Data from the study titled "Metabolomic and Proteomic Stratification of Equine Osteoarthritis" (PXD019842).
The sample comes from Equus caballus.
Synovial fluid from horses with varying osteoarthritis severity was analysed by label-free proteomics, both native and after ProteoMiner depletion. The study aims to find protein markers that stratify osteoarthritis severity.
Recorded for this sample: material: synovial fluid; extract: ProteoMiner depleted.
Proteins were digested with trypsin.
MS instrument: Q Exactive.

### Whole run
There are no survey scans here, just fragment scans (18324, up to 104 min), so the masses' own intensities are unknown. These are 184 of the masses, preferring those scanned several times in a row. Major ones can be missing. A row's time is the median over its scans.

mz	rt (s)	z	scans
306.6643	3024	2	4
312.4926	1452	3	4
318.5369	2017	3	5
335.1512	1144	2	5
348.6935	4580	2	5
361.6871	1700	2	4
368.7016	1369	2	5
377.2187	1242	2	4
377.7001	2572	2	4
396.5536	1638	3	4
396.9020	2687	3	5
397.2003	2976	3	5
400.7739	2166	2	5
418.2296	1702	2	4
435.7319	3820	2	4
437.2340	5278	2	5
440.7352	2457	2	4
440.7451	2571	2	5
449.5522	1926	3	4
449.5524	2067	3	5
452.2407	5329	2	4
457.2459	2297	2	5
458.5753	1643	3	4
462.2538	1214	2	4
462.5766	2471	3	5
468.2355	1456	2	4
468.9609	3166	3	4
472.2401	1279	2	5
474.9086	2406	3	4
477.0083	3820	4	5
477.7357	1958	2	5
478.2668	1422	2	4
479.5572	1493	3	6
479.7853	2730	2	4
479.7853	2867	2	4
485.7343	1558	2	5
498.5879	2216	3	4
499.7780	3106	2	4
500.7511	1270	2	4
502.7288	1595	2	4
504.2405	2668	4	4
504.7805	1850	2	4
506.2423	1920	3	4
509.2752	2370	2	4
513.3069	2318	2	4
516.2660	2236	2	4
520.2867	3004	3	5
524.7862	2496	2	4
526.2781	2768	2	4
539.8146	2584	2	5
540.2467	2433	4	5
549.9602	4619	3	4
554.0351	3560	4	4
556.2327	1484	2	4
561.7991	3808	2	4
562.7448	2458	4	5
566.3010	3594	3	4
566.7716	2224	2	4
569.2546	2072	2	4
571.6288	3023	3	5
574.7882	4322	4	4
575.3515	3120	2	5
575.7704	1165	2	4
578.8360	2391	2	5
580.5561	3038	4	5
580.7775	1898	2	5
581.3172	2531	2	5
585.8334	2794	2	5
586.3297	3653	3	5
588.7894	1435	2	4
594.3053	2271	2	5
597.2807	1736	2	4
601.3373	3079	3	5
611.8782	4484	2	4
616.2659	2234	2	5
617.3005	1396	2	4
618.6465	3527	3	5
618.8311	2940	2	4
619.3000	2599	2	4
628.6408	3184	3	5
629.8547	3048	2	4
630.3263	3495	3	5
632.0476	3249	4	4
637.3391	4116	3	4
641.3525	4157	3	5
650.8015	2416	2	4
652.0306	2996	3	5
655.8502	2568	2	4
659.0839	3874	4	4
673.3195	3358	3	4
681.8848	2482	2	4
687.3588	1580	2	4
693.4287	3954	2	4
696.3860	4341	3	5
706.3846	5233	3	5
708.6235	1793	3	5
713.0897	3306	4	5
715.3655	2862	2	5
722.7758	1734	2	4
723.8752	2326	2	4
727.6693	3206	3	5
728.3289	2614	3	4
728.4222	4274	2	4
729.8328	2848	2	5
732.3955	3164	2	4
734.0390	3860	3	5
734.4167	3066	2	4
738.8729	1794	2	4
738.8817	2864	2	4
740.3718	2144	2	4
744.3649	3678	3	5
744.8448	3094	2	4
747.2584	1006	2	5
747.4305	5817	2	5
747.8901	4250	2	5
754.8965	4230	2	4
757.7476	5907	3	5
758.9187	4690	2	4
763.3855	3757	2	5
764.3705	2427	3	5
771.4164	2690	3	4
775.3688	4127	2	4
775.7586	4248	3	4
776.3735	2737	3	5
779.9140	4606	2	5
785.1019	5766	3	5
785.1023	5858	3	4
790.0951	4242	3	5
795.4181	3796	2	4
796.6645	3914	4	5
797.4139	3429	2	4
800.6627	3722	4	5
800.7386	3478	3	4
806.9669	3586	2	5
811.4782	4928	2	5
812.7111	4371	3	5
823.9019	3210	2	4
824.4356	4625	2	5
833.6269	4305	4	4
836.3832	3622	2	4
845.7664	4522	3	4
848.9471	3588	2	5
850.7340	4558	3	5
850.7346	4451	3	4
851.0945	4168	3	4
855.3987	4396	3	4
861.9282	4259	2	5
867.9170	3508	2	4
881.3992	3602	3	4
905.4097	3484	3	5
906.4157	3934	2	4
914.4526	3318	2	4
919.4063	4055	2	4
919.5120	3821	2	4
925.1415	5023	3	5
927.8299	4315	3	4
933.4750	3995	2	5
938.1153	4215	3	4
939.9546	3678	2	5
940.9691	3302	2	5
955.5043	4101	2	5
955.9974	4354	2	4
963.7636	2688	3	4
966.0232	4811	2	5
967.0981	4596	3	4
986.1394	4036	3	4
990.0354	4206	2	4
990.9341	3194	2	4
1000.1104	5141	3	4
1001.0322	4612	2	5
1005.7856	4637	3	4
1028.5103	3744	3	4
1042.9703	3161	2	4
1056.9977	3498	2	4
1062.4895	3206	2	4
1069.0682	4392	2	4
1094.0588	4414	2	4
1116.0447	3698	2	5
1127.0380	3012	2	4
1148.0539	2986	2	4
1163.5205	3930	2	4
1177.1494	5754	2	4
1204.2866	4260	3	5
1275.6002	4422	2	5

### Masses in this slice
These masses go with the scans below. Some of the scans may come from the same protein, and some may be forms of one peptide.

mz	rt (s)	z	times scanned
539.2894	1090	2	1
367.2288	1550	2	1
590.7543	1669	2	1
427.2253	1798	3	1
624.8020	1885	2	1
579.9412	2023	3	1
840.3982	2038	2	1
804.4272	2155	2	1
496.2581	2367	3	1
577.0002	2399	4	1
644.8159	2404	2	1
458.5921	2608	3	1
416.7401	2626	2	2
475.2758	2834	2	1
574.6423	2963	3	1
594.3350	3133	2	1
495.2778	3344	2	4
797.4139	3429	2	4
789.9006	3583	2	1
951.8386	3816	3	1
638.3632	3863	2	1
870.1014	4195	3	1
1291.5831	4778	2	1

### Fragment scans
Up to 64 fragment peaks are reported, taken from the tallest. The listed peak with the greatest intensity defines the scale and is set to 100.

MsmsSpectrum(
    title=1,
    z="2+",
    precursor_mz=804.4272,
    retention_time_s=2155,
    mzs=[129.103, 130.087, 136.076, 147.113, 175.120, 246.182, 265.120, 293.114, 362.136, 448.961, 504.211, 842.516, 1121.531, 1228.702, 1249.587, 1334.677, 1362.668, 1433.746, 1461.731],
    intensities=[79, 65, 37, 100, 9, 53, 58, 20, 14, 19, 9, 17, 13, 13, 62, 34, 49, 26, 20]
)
Match: EYSAAVARGESAGLVK, fairly confident, 90%
Protein: Inter-alpha-trypsin inhibitor heavy chain 4 (ITIH4, A0A3Q2H3F6)
Peaks accounted for:
129.103	y1-H2O
130.087	y1-NH3
136.076	imm(Y)
147.113	y1
246.182	y2
265.120	a2
293.114	b2
362.136	b3-H2O
504.211	b5-H2O
1121.531	b11
1228.702	y13
1249.587	b13
1334.677	a14
1362.668	b14
1433.746	a15
1461.731	b15

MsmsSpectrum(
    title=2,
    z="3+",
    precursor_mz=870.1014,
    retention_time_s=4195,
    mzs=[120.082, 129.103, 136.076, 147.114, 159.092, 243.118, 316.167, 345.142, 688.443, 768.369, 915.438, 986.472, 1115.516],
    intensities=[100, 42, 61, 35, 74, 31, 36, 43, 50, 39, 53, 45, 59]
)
Match: (+57.02)-VREYYFAEAQAADFSDPAFILK, doubtful, 35%
Protein: Serpin family D member 1 (SERPIND1, F7BM31), if the peptide is right
Peaks accounted for:
120.082	imm(F)
129.103	a1
136.076	imm(Y)
147.114	y1
316.167	internal PAF
688.443	y6
768.369	b5
915.438	b6
986.472	b7
1115.516	b8

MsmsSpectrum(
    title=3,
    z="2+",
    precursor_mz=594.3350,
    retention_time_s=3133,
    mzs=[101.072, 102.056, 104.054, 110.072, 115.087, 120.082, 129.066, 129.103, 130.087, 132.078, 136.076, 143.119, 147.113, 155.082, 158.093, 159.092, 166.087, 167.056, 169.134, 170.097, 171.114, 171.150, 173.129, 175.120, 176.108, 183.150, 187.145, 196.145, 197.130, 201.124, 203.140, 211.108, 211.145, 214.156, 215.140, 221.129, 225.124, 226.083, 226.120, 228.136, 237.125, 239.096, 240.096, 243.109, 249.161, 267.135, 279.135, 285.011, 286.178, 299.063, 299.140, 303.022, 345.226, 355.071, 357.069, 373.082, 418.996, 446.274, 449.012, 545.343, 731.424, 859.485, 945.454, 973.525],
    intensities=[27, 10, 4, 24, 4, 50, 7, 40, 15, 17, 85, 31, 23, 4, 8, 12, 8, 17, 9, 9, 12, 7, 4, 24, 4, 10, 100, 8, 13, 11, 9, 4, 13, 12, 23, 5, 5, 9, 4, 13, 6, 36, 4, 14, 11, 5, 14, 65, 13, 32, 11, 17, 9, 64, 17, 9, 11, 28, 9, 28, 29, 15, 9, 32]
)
Match: TLNQWVTGIR, confident, 99%
Protein: Amyloid beta A4 precursor protein-binding family B member 1-interacting protein (APBB1IP, F6WE40)
Peaks accounted for:
101.072	imm(Q)
158.093	y1-NH3
159.092	imm(W)
175.120	y1
187.145	a2
197.130	b2-H2O
215.140	b2
345.226	y3
446.274	y4
545.343	y5
731.424	y6
859.485	y7
973.525	y8

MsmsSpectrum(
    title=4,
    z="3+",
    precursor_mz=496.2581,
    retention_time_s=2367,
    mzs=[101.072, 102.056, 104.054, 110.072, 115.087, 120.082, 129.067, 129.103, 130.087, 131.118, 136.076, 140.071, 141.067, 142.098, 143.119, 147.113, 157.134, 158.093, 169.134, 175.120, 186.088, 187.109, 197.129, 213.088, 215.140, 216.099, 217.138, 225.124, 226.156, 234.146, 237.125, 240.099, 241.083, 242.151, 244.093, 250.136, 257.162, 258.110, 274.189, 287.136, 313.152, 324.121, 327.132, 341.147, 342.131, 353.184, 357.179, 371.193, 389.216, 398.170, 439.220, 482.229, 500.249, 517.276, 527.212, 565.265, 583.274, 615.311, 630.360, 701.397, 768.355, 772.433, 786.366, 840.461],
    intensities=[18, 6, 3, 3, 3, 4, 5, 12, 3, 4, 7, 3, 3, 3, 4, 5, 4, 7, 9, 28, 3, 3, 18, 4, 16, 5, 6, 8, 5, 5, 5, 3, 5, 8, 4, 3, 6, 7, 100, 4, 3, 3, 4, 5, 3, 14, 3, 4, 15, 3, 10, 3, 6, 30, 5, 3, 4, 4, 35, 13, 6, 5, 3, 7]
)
Match: ELQETNAALQDVR, confident, 98%
Protein: Cartilage oligomeric matrix protein (COMP, F6U3D3)
Peaks accounted for:
101.072	imm(Q)
102.056	a1
158.093	y1-NH3
175.120	y1
186.088	internal NA
215.140	a2
216.099	internal TN
225.124	b2-H2O
240.099	internal QE-H2O
242.151	internal LQ
244.093	internal QD
250.136	y4-H2O++
257.162	y2-NH3
258.110	internal QE
274.189	y2
287.136	internal TNA
353.184	b3-H2O
357.179	internal LQD
371.193	b3
389.216	y3
482.229	b4-H2O
500.249	y4-NH3
517.276	y4
583.274	b5-H2O
630.360	y5
701.397	y6
768.355	b7-H2O
772.433	y7
786.366	b7

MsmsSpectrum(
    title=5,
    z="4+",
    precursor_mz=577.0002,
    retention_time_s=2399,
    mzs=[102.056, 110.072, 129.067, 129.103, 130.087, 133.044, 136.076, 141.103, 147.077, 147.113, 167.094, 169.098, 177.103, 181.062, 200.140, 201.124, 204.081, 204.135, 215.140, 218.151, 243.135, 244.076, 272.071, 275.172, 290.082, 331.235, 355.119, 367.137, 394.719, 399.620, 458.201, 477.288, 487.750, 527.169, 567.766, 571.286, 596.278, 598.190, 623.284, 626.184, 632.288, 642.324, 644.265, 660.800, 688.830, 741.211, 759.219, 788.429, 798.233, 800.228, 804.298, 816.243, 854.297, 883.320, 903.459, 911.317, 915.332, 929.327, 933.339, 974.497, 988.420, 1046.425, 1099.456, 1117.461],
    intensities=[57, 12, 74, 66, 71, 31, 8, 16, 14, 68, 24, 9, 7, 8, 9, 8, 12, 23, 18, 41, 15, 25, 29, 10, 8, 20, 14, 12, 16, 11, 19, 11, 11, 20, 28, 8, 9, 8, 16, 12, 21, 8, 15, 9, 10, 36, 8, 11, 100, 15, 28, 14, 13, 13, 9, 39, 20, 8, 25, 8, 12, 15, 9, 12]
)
Match: EC(+57.02)C(+57.02)H(+57.02)GDLLEC(+57.02)ADDRADLAK, leaning, 65%; or EC(+57.02)C(+57.02)HGD(+57.02)LLEC(+57.02)ADDRADLAK, doubtful, 5%
Protein: Albumin (ALB, P35747), if the peptide is right
Fragments explained for the leading candidate:
102.056	a1
110.072	imm(H)
129.103	y1-H2O
130.087	y1-NH3
133.044	imm(C(cam))
147.113	y1
200.140	y2-H2O
201.124	y2-NH3
215.140	internal LE-CO
218.151	y2
243.135	internal LE
272.071	b2-H2O
290.082	b2
331.235	y3
355.119	internal C(+57.02)H(+57.02)
367.137	internal H(+57.02)GD
394.719	y7++
399.620	b6-H2O++
458.201	internal ADDR
487.750	y9++
527.169	internal C(+57.02)H(+57.02)GD
567.766	y10++
623.284	y11-H2O++
626.184	b4-H2O
632.288	y11++
688.830	y12++
788.429	y7
798.233	b6-H2O
816.243	b6
903.459	y8
911.317	b7-H2O
929.327	b7
974.497	y9

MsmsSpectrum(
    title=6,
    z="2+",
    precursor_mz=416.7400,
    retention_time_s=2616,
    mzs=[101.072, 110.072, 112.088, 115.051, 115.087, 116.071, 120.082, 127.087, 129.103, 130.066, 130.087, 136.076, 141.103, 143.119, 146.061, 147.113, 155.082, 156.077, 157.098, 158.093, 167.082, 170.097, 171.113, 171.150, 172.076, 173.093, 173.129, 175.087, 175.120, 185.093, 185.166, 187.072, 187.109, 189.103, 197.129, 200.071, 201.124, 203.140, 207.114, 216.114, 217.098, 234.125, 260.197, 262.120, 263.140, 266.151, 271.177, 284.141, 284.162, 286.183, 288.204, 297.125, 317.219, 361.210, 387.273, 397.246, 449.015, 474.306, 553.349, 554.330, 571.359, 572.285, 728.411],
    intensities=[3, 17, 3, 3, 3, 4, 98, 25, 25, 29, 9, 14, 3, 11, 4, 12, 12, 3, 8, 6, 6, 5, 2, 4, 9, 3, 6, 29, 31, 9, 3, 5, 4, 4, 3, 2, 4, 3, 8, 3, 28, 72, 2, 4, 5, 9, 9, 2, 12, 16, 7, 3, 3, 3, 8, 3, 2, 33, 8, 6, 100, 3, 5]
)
Match: NFPSVLR, confident, 99%
Protein: Ig mu chain C region (IGHM, A0A3Q2H908)
Peaks accounted for:
112.088	imm(R-NH3)
120.082	imm(F)
157.098	internal PS-CO
158.093	y1-NH3
167.082	internal PS-H2O
175.120	y1
185.093	internal PS
187.109	internal SV
234.125	a2
262.120	b2
266.151	internal PSV-H2O
271.177	y2-NH3
284.162	internal PSV
286.183	y5++
288.204	y2
387.273	y3
397.246	internal PSVL
474.306	y4
553.349	y5-H2O
554.330	y5-NH3
571.359	y5

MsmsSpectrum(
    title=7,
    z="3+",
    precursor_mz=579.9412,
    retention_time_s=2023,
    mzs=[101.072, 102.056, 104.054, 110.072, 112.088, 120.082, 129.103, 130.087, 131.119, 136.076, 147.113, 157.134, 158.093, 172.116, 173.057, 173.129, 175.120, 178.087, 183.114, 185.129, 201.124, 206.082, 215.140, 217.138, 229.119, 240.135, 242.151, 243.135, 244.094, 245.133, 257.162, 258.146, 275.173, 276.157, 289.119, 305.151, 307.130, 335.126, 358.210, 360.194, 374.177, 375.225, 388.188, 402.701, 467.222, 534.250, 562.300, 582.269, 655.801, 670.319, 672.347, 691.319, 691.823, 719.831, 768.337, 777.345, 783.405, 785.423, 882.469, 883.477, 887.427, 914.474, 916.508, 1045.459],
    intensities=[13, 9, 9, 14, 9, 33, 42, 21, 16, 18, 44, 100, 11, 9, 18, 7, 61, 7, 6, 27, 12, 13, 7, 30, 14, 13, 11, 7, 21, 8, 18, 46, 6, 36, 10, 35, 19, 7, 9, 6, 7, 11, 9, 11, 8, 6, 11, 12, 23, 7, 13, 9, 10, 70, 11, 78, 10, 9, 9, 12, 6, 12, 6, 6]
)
Match: ALDGAFTEENRAQC(+57.02)R, confident, 99%
Protein: Talin 1 (TLN1, A0A9L0T6A2)
Peaks accounted for:
101.072	imm(Q)
102.056	imm(E)
112.088	imm(R-NH3)
120.082	imm(F)
157.134	a2
158.093	y1-NH3
175.120	y1
185.129	b2
244.094	internal DGA
402.701	y6++
467.222	y7++
534.250	y4
582.269	y9++
655.801	y10++
691.319	y11++
691.823	y11++ isotope
719.831	y12++
768.337	y13-H2O++
777.345	y13++
1045.459	y8-NH3

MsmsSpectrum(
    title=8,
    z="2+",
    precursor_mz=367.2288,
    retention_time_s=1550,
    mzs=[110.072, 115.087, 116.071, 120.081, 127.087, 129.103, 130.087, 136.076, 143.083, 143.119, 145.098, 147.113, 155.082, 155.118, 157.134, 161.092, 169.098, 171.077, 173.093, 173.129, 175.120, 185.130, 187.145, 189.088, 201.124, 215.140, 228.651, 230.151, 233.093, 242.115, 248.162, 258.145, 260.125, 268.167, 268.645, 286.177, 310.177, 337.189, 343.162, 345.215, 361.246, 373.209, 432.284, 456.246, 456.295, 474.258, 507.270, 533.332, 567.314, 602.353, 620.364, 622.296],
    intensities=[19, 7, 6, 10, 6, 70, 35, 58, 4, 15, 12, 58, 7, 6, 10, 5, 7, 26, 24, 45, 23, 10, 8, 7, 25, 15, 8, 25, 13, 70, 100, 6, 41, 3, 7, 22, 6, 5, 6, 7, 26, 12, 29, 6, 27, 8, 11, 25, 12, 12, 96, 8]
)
Match: ISTALTK, confident, 99%
Protein: Complement C5 (C5, A0A9L0RMF3)
Peaks accounted for:
129.103	y1-H2O
130.087	y1-NH3
145.098	internal TA-CO
147.113	y1
155.082	internal TA-H2O
157.134	internal AL-CO
161.092	internal ST-CO
171.077	internal ST-H2O
173.093	internal TA
173.129	a2
185.130	internal AL
187.145	internal LT-CO
189.088	internal ST
201.124	b2
215.140	internal LT
230.151	y2-H2O
242.115	internal STA-H2O
248.162	y2
260.125	internal STA
268.167	internal TAL-H2O
286.177	internal TAL
345.215	a4
361.246	y3
373.209	b4
432.284	y4
533.332	y5
602.353	y6-H2O
620.364	y6

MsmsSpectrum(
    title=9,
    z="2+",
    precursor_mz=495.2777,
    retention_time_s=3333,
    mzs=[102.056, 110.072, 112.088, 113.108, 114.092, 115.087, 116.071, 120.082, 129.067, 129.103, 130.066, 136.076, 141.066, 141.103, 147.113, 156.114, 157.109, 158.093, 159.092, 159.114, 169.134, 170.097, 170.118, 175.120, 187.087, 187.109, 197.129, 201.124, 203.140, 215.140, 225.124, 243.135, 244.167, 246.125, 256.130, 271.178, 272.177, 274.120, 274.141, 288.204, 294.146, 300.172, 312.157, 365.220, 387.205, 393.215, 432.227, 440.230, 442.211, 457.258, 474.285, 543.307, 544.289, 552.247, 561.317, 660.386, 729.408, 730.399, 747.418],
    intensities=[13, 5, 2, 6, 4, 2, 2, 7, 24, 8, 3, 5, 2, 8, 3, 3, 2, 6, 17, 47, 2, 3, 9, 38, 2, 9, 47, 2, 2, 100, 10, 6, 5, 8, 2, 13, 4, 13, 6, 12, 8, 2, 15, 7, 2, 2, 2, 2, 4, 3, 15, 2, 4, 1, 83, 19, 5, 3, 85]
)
Match: EISVSWLR, confident, 99%
Protein: Ig mu chain C region (IGHM, A0A3Q2H908)
Peaks accounted for:
102.056	a1
112.088	imm(R-NH3)
157.109	y1-H2O
158.093	y1-NH3
159.092	imm(W)
159.114	internal SV-CO
175.120	y1
187.109	internal SV
201.124	internal IS
215.140	a2
225.124	b2-H2O
243.135	b2
246.125	internal SW-CO
256.130	internal SVS-H2O
271.178	y2-NH3
272.177	internal WL-CO
274.120	internal SW
274.141	internal SVS
288.204	y2
300.172	internal WL
312.157	b3-H2O
387.205	internal SWL
457.258	y3-NH3
474.285	y3
543.307	y4-H2O
544.289	y4-NH3
561.317	y4
660.386	y5
729.408	y6-H2O
730.399	y6-NH3
747.418	y6

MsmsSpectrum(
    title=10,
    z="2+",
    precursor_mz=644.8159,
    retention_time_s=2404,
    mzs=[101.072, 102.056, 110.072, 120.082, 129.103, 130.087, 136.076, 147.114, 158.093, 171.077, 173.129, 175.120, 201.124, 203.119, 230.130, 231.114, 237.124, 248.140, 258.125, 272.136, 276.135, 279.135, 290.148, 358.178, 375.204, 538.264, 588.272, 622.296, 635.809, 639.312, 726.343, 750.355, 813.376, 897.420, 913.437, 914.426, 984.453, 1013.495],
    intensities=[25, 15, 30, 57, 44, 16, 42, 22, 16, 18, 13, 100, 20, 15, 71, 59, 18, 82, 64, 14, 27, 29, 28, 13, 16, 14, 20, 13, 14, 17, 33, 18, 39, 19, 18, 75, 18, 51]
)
Match: QFVTSSTTFN(+0.98)R, confident, 98%
Protein: Fibrinogen alpha chain (FGA, A0A3Q2HTG2)
Peaks accounted for:
101.072	a1
120.082	imm(F)
158.093	y1-NH3
173.129	internal VT-CO
175.120	y1
201.124	internal VT
248.140	a2
258.125	b2-H2O
272.136	y2-H2O
276.135	b2
290.148	y2
358.178	b3-NH3
375.204	b3
538.264	y4
635.809	precursor-H2O++
639.312	y5
726.343	y6
813.376	y7
914.426	y8
1013.495	y9

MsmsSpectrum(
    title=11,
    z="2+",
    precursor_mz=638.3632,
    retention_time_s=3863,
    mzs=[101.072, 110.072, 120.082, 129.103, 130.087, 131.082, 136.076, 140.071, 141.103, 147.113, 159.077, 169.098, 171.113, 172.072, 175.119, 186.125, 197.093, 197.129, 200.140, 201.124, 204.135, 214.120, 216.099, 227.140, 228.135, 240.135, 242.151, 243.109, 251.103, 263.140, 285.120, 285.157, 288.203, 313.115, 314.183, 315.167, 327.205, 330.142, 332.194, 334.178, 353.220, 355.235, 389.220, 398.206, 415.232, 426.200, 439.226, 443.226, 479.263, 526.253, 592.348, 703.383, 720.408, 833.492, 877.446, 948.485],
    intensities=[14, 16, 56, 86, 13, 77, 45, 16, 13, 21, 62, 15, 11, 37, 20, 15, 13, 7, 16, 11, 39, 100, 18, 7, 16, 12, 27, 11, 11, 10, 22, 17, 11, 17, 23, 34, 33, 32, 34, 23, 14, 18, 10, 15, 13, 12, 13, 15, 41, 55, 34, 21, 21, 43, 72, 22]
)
Match: SAGNILQLFQGK, confident, 99%
Protein: Serpin family D member 1 (SERPIND1, F7BM31)
Peaks accounted for:
101.072	imm(Q)
120.082	imm(F)
129.103	y1-H2O
130.087	y1-NH3
131.082	a2
147.113	y1
159.077	b2
186.125	y2-H2O
204.135	y2
216.099	b3
243.109	internal AGN
285.157	internal GNI
313.115	b4-NH3
314.183	y3-H2O
315.167	y3-NH3
330.142	b4
332.194	y3
355.235	internal ILQ
389.220	internal QLF
415.232	a5
426.200	b5-NH3
443.226	b5
479.263	y4
592.348	y5
703.383	y6-NH3
720.408	y6
833.492	y7

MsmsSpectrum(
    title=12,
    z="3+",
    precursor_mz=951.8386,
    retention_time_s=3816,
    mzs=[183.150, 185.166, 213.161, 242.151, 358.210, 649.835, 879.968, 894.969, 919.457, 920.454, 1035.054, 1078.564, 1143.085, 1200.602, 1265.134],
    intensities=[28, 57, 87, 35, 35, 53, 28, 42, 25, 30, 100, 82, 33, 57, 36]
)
Match: VLIQDESPNVTVFIPPRDAFTGPGQR, fairly confident, 90%
Protein: Ig mu chain C region (IGHM, A0A3Q2H908)
Peaks accounted for:
185.166	a2
213.161	b2
242.151	internal IQ
358.210	internal FIP
649.835	y12++
879.968	y16++
1035.054	y19++
1078.564	y20++
1143.085	y21++
1200.602	y22++

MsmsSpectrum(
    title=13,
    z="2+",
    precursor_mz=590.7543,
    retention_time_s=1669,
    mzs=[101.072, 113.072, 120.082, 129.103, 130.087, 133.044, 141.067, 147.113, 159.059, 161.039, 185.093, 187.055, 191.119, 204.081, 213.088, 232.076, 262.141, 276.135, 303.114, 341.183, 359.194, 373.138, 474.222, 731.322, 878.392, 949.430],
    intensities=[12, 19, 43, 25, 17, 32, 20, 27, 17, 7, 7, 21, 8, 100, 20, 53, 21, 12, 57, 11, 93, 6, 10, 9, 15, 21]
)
Match: C(+57.02)AAFQEDPDK, confident, 99%
Protein: Albumin (ALB, P35747)
Peaks accounted for:
101.072	imm(Q)
120.082	imm(F)
129.103	y1-H2O
130.087	y1-NH3
133.044	a1
147.113	y1
185.093	internal DP-CO
204.081	a2
213.088	internal DP
232.076	b2
262.141	y2
276.135	internal FQ
303.114	b3
341.183	y3-H2O
359.194	y3
373.138	internal QED
474.222	y4
731.322	y6
878.392	y7
949.430	y8

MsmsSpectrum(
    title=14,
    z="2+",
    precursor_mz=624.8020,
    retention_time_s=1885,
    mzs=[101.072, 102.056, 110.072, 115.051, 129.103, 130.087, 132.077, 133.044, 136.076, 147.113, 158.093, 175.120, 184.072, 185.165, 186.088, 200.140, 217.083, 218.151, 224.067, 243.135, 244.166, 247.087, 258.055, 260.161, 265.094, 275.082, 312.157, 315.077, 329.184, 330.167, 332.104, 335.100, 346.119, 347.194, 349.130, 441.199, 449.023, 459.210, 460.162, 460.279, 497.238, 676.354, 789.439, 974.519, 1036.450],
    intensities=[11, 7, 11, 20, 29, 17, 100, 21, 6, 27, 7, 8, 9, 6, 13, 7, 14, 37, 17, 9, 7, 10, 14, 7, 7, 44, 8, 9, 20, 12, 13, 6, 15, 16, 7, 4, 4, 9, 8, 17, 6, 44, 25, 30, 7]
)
Match: NC(+57.02)GQISEIEAK, confident, 99%
Protein: Talin 1 (TLN1, A0A9L0T6A2)
Peaks accounted for:
101.072	imm(Q)
102.056	imm(E)
129.103	y1-H2O
130.087	y1-NH3
133.044	imm(C(cam))
147.113	y1
158.093	internal GQ-CO
186.088	internal GQ
200.140	y2-H2O
217.083	internal SE
218.151	y2
243.135	internal EI
247.087	a2
258.055	b2-NH3
275.082	b2
315.077	b3-NH3
329.184	y3-H2O
330.167	y3-NH3
332.104	b3
346.119	internal C(+57.02)GQ
347.194	y3
459.210	internal SEIE
460.162	b4
460.279	y4
676.354	y6
789.439	y7
974.519	y9

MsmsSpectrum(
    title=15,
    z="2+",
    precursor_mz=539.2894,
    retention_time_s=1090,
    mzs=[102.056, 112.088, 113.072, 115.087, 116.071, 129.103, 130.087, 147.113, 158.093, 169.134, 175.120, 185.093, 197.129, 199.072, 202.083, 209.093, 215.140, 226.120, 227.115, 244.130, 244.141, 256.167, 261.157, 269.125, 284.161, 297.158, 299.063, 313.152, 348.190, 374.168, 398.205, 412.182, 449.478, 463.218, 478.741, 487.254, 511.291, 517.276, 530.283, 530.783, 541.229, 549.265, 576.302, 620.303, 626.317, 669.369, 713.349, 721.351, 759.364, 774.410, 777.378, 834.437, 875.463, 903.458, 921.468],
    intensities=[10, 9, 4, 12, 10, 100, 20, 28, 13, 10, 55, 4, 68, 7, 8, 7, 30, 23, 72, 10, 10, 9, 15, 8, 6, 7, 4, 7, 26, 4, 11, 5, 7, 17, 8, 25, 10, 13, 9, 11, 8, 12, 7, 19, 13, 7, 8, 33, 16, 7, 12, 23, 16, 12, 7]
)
Match: SRITAGTSER, confident, 99%
Protein: Inter-alpha-trypsin inhibitor heavy chain 4 (ITIH4, A0A3Q2H3F6)
Peaks accounted for:
102.056	imm(E)
112.088	imm(R-NH3)
158.093	y1-NH3
175.120	y1
227.115	b2-NH3
244.141	b2
374.168	y3-NH3
487.254	y9-NH3++
530.283	precursor-H2O++
530.783	precursor-H2O++ isotope
549.265	y5
620.303	y6
669.369	b7-H2O
721.351	y7
774.410	b8
834.437	y8
875.463	a9
903.458	b9

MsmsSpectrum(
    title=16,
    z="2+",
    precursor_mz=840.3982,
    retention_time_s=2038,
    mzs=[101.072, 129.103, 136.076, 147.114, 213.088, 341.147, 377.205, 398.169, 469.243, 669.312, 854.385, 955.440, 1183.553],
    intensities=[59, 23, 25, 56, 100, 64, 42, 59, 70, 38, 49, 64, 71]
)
Match: PDQGVEVTGQYETEK, confident, 99%
Protein: Inter-alpha-trypsin inhibitor heavy chain 4 (ITIH4, A0A3Q2H3F6)
Peaks accounted for:
101.072	imm(Q)
129.103	y1-H2O
136.076	imm(Y)
147.114	y1
213.088	b2
341.147	b3
377.205	y3
398.169	b4
669.312	y5
854.385	y7
955.440	y8
1183.553	y10

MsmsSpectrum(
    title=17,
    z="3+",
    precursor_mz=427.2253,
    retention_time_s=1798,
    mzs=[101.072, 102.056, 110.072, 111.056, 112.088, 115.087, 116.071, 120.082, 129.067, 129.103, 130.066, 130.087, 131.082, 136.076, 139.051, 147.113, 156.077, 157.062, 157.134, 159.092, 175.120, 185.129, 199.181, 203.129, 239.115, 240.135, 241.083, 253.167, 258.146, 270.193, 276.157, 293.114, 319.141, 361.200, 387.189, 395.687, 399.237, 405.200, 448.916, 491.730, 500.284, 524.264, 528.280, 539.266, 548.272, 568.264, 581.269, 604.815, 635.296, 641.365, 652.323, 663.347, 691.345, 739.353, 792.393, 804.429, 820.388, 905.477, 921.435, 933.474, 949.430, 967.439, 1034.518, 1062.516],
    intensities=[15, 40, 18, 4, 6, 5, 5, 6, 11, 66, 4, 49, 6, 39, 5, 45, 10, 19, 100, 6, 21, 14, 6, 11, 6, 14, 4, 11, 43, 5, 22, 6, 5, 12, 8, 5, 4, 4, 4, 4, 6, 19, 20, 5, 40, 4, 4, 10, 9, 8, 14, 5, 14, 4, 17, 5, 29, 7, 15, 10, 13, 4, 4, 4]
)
Match: ALIREEYEEK, confident, 99%
Protein: AIG1-type G domain-containing protein (F7BTI3)
Peaks accounted for:
102.056	imm(E)
112.088	imm(R-NH3)
129.103	y1-H2O
130.087	y1-NH3
136.076	imm(Y)
147.113	y1
157.134	a2
185.129	b2
258.146	y2-H2O
270.193	internal IR
276.157	y2
293.114	internal EY
387.189	y3-H2O
399.237	internal IRE
405.200	y3
491.730	y7++
528.280	internal IREE
539.266	y8-H2O++
548.272	y8++
568.264	y4
604.815	y9++

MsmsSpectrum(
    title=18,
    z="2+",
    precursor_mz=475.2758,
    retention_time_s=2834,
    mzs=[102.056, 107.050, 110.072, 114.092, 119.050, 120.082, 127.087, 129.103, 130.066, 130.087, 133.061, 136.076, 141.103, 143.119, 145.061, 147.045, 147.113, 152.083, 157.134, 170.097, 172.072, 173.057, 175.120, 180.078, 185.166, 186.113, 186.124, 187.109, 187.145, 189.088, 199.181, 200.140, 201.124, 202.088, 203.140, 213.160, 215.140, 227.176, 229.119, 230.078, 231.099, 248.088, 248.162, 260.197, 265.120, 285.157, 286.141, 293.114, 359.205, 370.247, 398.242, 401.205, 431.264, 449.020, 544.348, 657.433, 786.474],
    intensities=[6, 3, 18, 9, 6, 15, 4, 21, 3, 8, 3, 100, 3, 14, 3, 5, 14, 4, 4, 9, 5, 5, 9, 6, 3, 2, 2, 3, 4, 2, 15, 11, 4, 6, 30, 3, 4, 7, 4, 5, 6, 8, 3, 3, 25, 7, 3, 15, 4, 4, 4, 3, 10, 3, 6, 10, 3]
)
Match: YELLGNIK, confident, 99%
Protein: Ig-like domain-containing protein (A0A3Q2I4H3)
Peaks accounted for:
102.056	imm(E)
129.103	y1-H2O
130.087	y1-NH3
136.076	imm(Y)
147.113	y1
260.197	y2
265.120	a2
285.157	internal LGN
293.114	b2
398.242	internal LLGN
431.264	y4
544.348	y5
657.433	y6
786.474	y7

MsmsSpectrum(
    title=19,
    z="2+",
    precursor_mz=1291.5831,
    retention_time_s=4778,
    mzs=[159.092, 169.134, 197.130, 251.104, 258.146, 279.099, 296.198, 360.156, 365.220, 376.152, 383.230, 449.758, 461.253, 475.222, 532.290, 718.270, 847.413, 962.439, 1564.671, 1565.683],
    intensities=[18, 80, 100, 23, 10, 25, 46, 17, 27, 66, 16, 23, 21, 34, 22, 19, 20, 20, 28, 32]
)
Match: DYPVVSIEDPFDQDDWEAWQK, fairly confident, 90%
Protein: phosphopyruvate hydratase (ENO1, A0A3Q2IEM4)
Peaks accounted for:
159.092	imm(W)
169.134	internal PV-CO
197.130	internal PV
251.104	a2
258.146	y2-NH3
279.099	b2
296.198	internal PVV
360.156	internal DPF
376.152	b3
383.230	internal PVVS
461.253	y3
475.222	b4
532.290	y4
718.270	internal PFDQDD
847.413	y6
962.439	y7
1564.671	y12
1565.683	y12 isotope

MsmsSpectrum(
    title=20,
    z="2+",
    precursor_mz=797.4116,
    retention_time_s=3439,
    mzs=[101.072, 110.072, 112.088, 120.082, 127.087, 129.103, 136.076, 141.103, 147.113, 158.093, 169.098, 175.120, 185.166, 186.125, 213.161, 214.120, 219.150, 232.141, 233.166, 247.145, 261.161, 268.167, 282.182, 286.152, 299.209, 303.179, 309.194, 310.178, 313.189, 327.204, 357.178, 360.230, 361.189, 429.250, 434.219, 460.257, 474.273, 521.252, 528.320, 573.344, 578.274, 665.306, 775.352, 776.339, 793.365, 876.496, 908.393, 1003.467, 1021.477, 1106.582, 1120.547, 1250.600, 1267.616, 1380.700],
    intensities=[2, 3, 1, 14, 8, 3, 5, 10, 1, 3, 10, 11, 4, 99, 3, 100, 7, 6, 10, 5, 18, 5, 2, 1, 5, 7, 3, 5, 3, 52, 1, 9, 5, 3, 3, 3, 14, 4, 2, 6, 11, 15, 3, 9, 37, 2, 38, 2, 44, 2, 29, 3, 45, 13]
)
Match: NVIFVIDQSGSMAGR, confident, 99%
Protein: Inter-alpha-trypsin inhibitor heavy chain 4 (ITIH4, A0A3Q2H3F6)
Peaks accounted for:
101.072	imm(Q)
112.088	imm(R-NH3)
120.082	imm(F)
158.093	y1-NH3
175.120	y1
185.166	internal VI-CO
186.125	a2
213.161	internal VI
214.120	b2
219.150	internal FV-CO
232.141	y2
233.166	internal IF-CO
247.145	internal FV
261.161	internal IF
286.152	y3-NH3
299.209	a3
303.179	y3
309.194	b3-H2O
310.178	b3-NH3
327.204	b3
357.178	internal IDQ
360.230	internal VIF
434.219	y4
474.273	b4
521.252	y5
573.344	b5
578.274	y6
665.306	y7
775.352	y8-H2O
776.339	y8-NH3
793.365	y8
908.393	y9
1003.467	y10-H2O
1021.477	y10
1120.547	y11
1250.600	y12-NH3
1267.616	y12
1380.700	y13

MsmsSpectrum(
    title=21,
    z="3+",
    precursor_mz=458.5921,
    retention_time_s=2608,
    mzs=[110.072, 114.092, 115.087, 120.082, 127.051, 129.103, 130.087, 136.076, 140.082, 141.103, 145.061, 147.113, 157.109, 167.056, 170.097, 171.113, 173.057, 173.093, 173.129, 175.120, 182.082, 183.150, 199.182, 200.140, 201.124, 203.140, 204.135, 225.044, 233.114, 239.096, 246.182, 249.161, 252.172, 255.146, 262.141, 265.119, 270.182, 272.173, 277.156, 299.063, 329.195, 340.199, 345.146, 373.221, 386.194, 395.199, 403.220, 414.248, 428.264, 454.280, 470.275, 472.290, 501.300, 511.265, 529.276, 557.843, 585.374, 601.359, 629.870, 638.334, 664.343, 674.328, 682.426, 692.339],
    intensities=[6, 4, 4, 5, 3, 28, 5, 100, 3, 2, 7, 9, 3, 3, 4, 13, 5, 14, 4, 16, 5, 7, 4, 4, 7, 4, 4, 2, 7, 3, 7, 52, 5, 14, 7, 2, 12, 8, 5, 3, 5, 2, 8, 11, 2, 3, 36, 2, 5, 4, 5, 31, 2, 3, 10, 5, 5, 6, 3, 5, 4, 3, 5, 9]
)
Match: KTGKGIPGSGNTTR, fairly confident, 90%
Protein: Thymocyte selection associated family member 2 (THEMIS2, F6VWQ7)
Peaks accounted for:
157.109	y1-H2O
175.120	y1
386.194	y8-H2O++
395.199	y8++
454.280	b5-H2O
472.290	b5
585.374	b6
674.328	y7-H2O
682.426	b7
692.339	y7

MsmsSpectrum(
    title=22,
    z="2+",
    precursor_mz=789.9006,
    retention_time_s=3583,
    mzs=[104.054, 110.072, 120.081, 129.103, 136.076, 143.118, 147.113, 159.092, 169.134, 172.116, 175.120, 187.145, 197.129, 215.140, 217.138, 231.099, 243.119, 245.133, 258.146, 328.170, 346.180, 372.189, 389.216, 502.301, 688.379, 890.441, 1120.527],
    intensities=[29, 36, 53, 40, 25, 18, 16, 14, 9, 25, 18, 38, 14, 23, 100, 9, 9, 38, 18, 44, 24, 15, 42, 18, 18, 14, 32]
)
Match: MLTITESDWLNQK, confident, 99%
Protein: Ig mu chain C region (IGHM, A0A3Q2H908)
Peaks accounted for:
104.054	imm(M)
129.103	y1-H2O
147.113	y1
159.092	imm(W)
187.145	internal LT-CO
197.129	internal LT-H2O
215.140	internal LT
217.138	a2
231.099	internal TE
245.133	b2
258.146	y2-NH3
328.170	b3-H2O
346.180	b3
372.189	y3-NH3
389.216	y3
502.301	y4
688.379	y5
890.441	y7
1120.527	y9

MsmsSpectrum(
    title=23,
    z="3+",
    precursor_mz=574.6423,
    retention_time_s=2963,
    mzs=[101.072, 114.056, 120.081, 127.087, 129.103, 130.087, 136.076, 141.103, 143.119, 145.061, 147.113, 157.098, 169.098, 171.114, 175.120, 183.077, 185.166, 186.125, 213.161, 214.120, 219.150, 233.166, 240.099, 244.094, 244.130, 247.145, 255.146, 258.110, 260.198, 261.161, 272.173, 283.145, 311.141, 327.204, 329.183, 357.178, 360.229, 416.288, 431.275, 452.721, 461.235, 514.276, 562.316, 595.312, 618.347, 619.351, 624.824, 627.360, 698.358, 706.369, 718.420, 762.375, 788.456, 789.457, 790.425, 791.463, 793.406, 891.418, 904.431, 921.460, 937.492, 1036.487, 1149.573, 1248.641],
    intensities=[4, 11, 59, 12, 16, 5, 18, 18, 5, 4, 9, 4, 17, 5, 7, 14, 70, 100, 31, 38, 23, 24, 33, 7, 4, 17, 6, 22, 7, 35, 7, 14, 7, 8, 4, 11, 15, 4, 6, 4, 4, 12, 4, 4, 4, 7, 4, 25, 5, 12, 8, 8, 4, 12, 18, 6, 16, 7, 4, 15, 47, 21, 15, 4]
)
Compared with scan 20, the neutral mass is about 128.10 Da heavier. Shared peaks include scan 20's b2 and b3. Shifted by that mass: that scan's y3 to 431.275 (y4 here), y4 to 562.316 (y5 here), y6 to 706.369 (y7 here), y7 to 793.406 (y8 here), y8 to 921.460 (y9 here).
Match: NVIFVIDQSGSMAGRK, confident, 99%
Protein: Inter-alpha-trypsin inhibitor heavy chain 4 (ITIH4, A0A3Q2H3F6)
Peaks accounted for:
101.072	imm(Q)
120.081	imm(F)
129.103	y1-H2O
130.087	y1-NH3
147.113	y1
186.125	a2
214.120	b2
327.204	b3
357.178	internal IDQ
360.229	internal VIF
431.275	y4
452.721	y9-NH3++
461.235	y9++
562.316	y5
624.824	y12++
698.358	y13++
706.369	y7
793.406	y8
904.431	y9-NH3
921.460	y9
1036.487	y10
1149.573	y11
1248.641	y12

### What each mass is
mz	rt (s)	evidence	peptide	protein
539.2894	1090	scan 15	SRITAGTSER	ITIH4
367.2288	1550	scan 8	ISTALTK	Complement C5 (A0A9L0RMF3)
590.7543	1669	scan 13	C(+57.02)AAFQEDPDK	ALB
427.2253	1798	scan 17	ALIREEYEEK	AIG1-type G domain-containing protein (F7BTI3)
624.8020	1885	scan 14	NC(+57.02)GQISEIEAK	TLN1
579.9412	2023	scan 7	ALDGAFTEENRAQC(+57.02)R	TLN1
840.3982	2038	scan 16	PDQGVEVTGQYETEK	ITIH4
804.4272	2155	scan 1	EYSAAVARGESAGLVK	ITIH4
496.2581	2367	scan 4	ELQETNAALQDVR	COMP
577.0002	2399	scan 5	EC(+57.02)C(+57.02)H(+57.02)GDLLEC(+57.02)ADDRADLAK (uncertain)	ALB, if the peptide is right
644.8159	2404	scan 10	QFVTSSTTFN(+0.98)R	FGA
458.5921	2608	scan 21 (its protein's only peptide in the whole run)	KTGKGIPGSGNTTR	THEMIS2 (rests on one peptide)
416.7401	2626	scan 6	NFPSVLR	IGHM
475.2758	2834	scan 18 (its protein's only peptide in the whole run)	YELLGNIK	Ig-like domain-containing protein (A0A3Q2I4H3) (rests on one peptide)
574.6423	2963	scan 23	NVIFVIDQSGSMAGRK	ITIH4
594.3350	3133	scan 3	TLNQWVTGIR	APBB1IP
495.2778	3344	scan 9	EISVSWLR	IGHM
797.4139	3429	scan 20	NVIFVIDQSGSMAGR	ITIH4
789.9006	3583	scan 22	MLTITESDWLNQK	IGHM
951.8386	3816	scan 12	VLIQDESPNVTVFIPPRDAFTGPGQR	IGHM
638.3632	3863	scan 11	SAGNILQLFQGK	SERPIND1
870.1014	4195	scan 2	(+57.02)-VREYYFAEAQAADFSDPAFILK (only a guess)	SERPIND1, if the peptide is right
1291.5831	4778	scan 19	DYPVVSIEDPFDQDDWEAWQK	ENO1

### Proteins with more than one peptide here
- Scans 1, 15, 16, 20 and 23: 5 peptides of Inter-alpha-trypsin inhibitor heavy chain 4 (ITIH4, A0A3Q2H3F6). These scans cover residues 180-195, 350-365, 711-720 and 817-831 of its 984 residues.
- Scans 6, 9, 12 and 22: 4 peptides of Ig mu chain C region (IGHM, A0A3Q2H908). These scans cover residues 186-192, 230-255, 270-277 and 308-320 of its 601 residues.
- Scans 7 and 14: 2 peptides of Talin 1 (TLN1, A0A9L0T6A2). These scans cover residues 285-295 and 1545-1559 of its 2644 residues.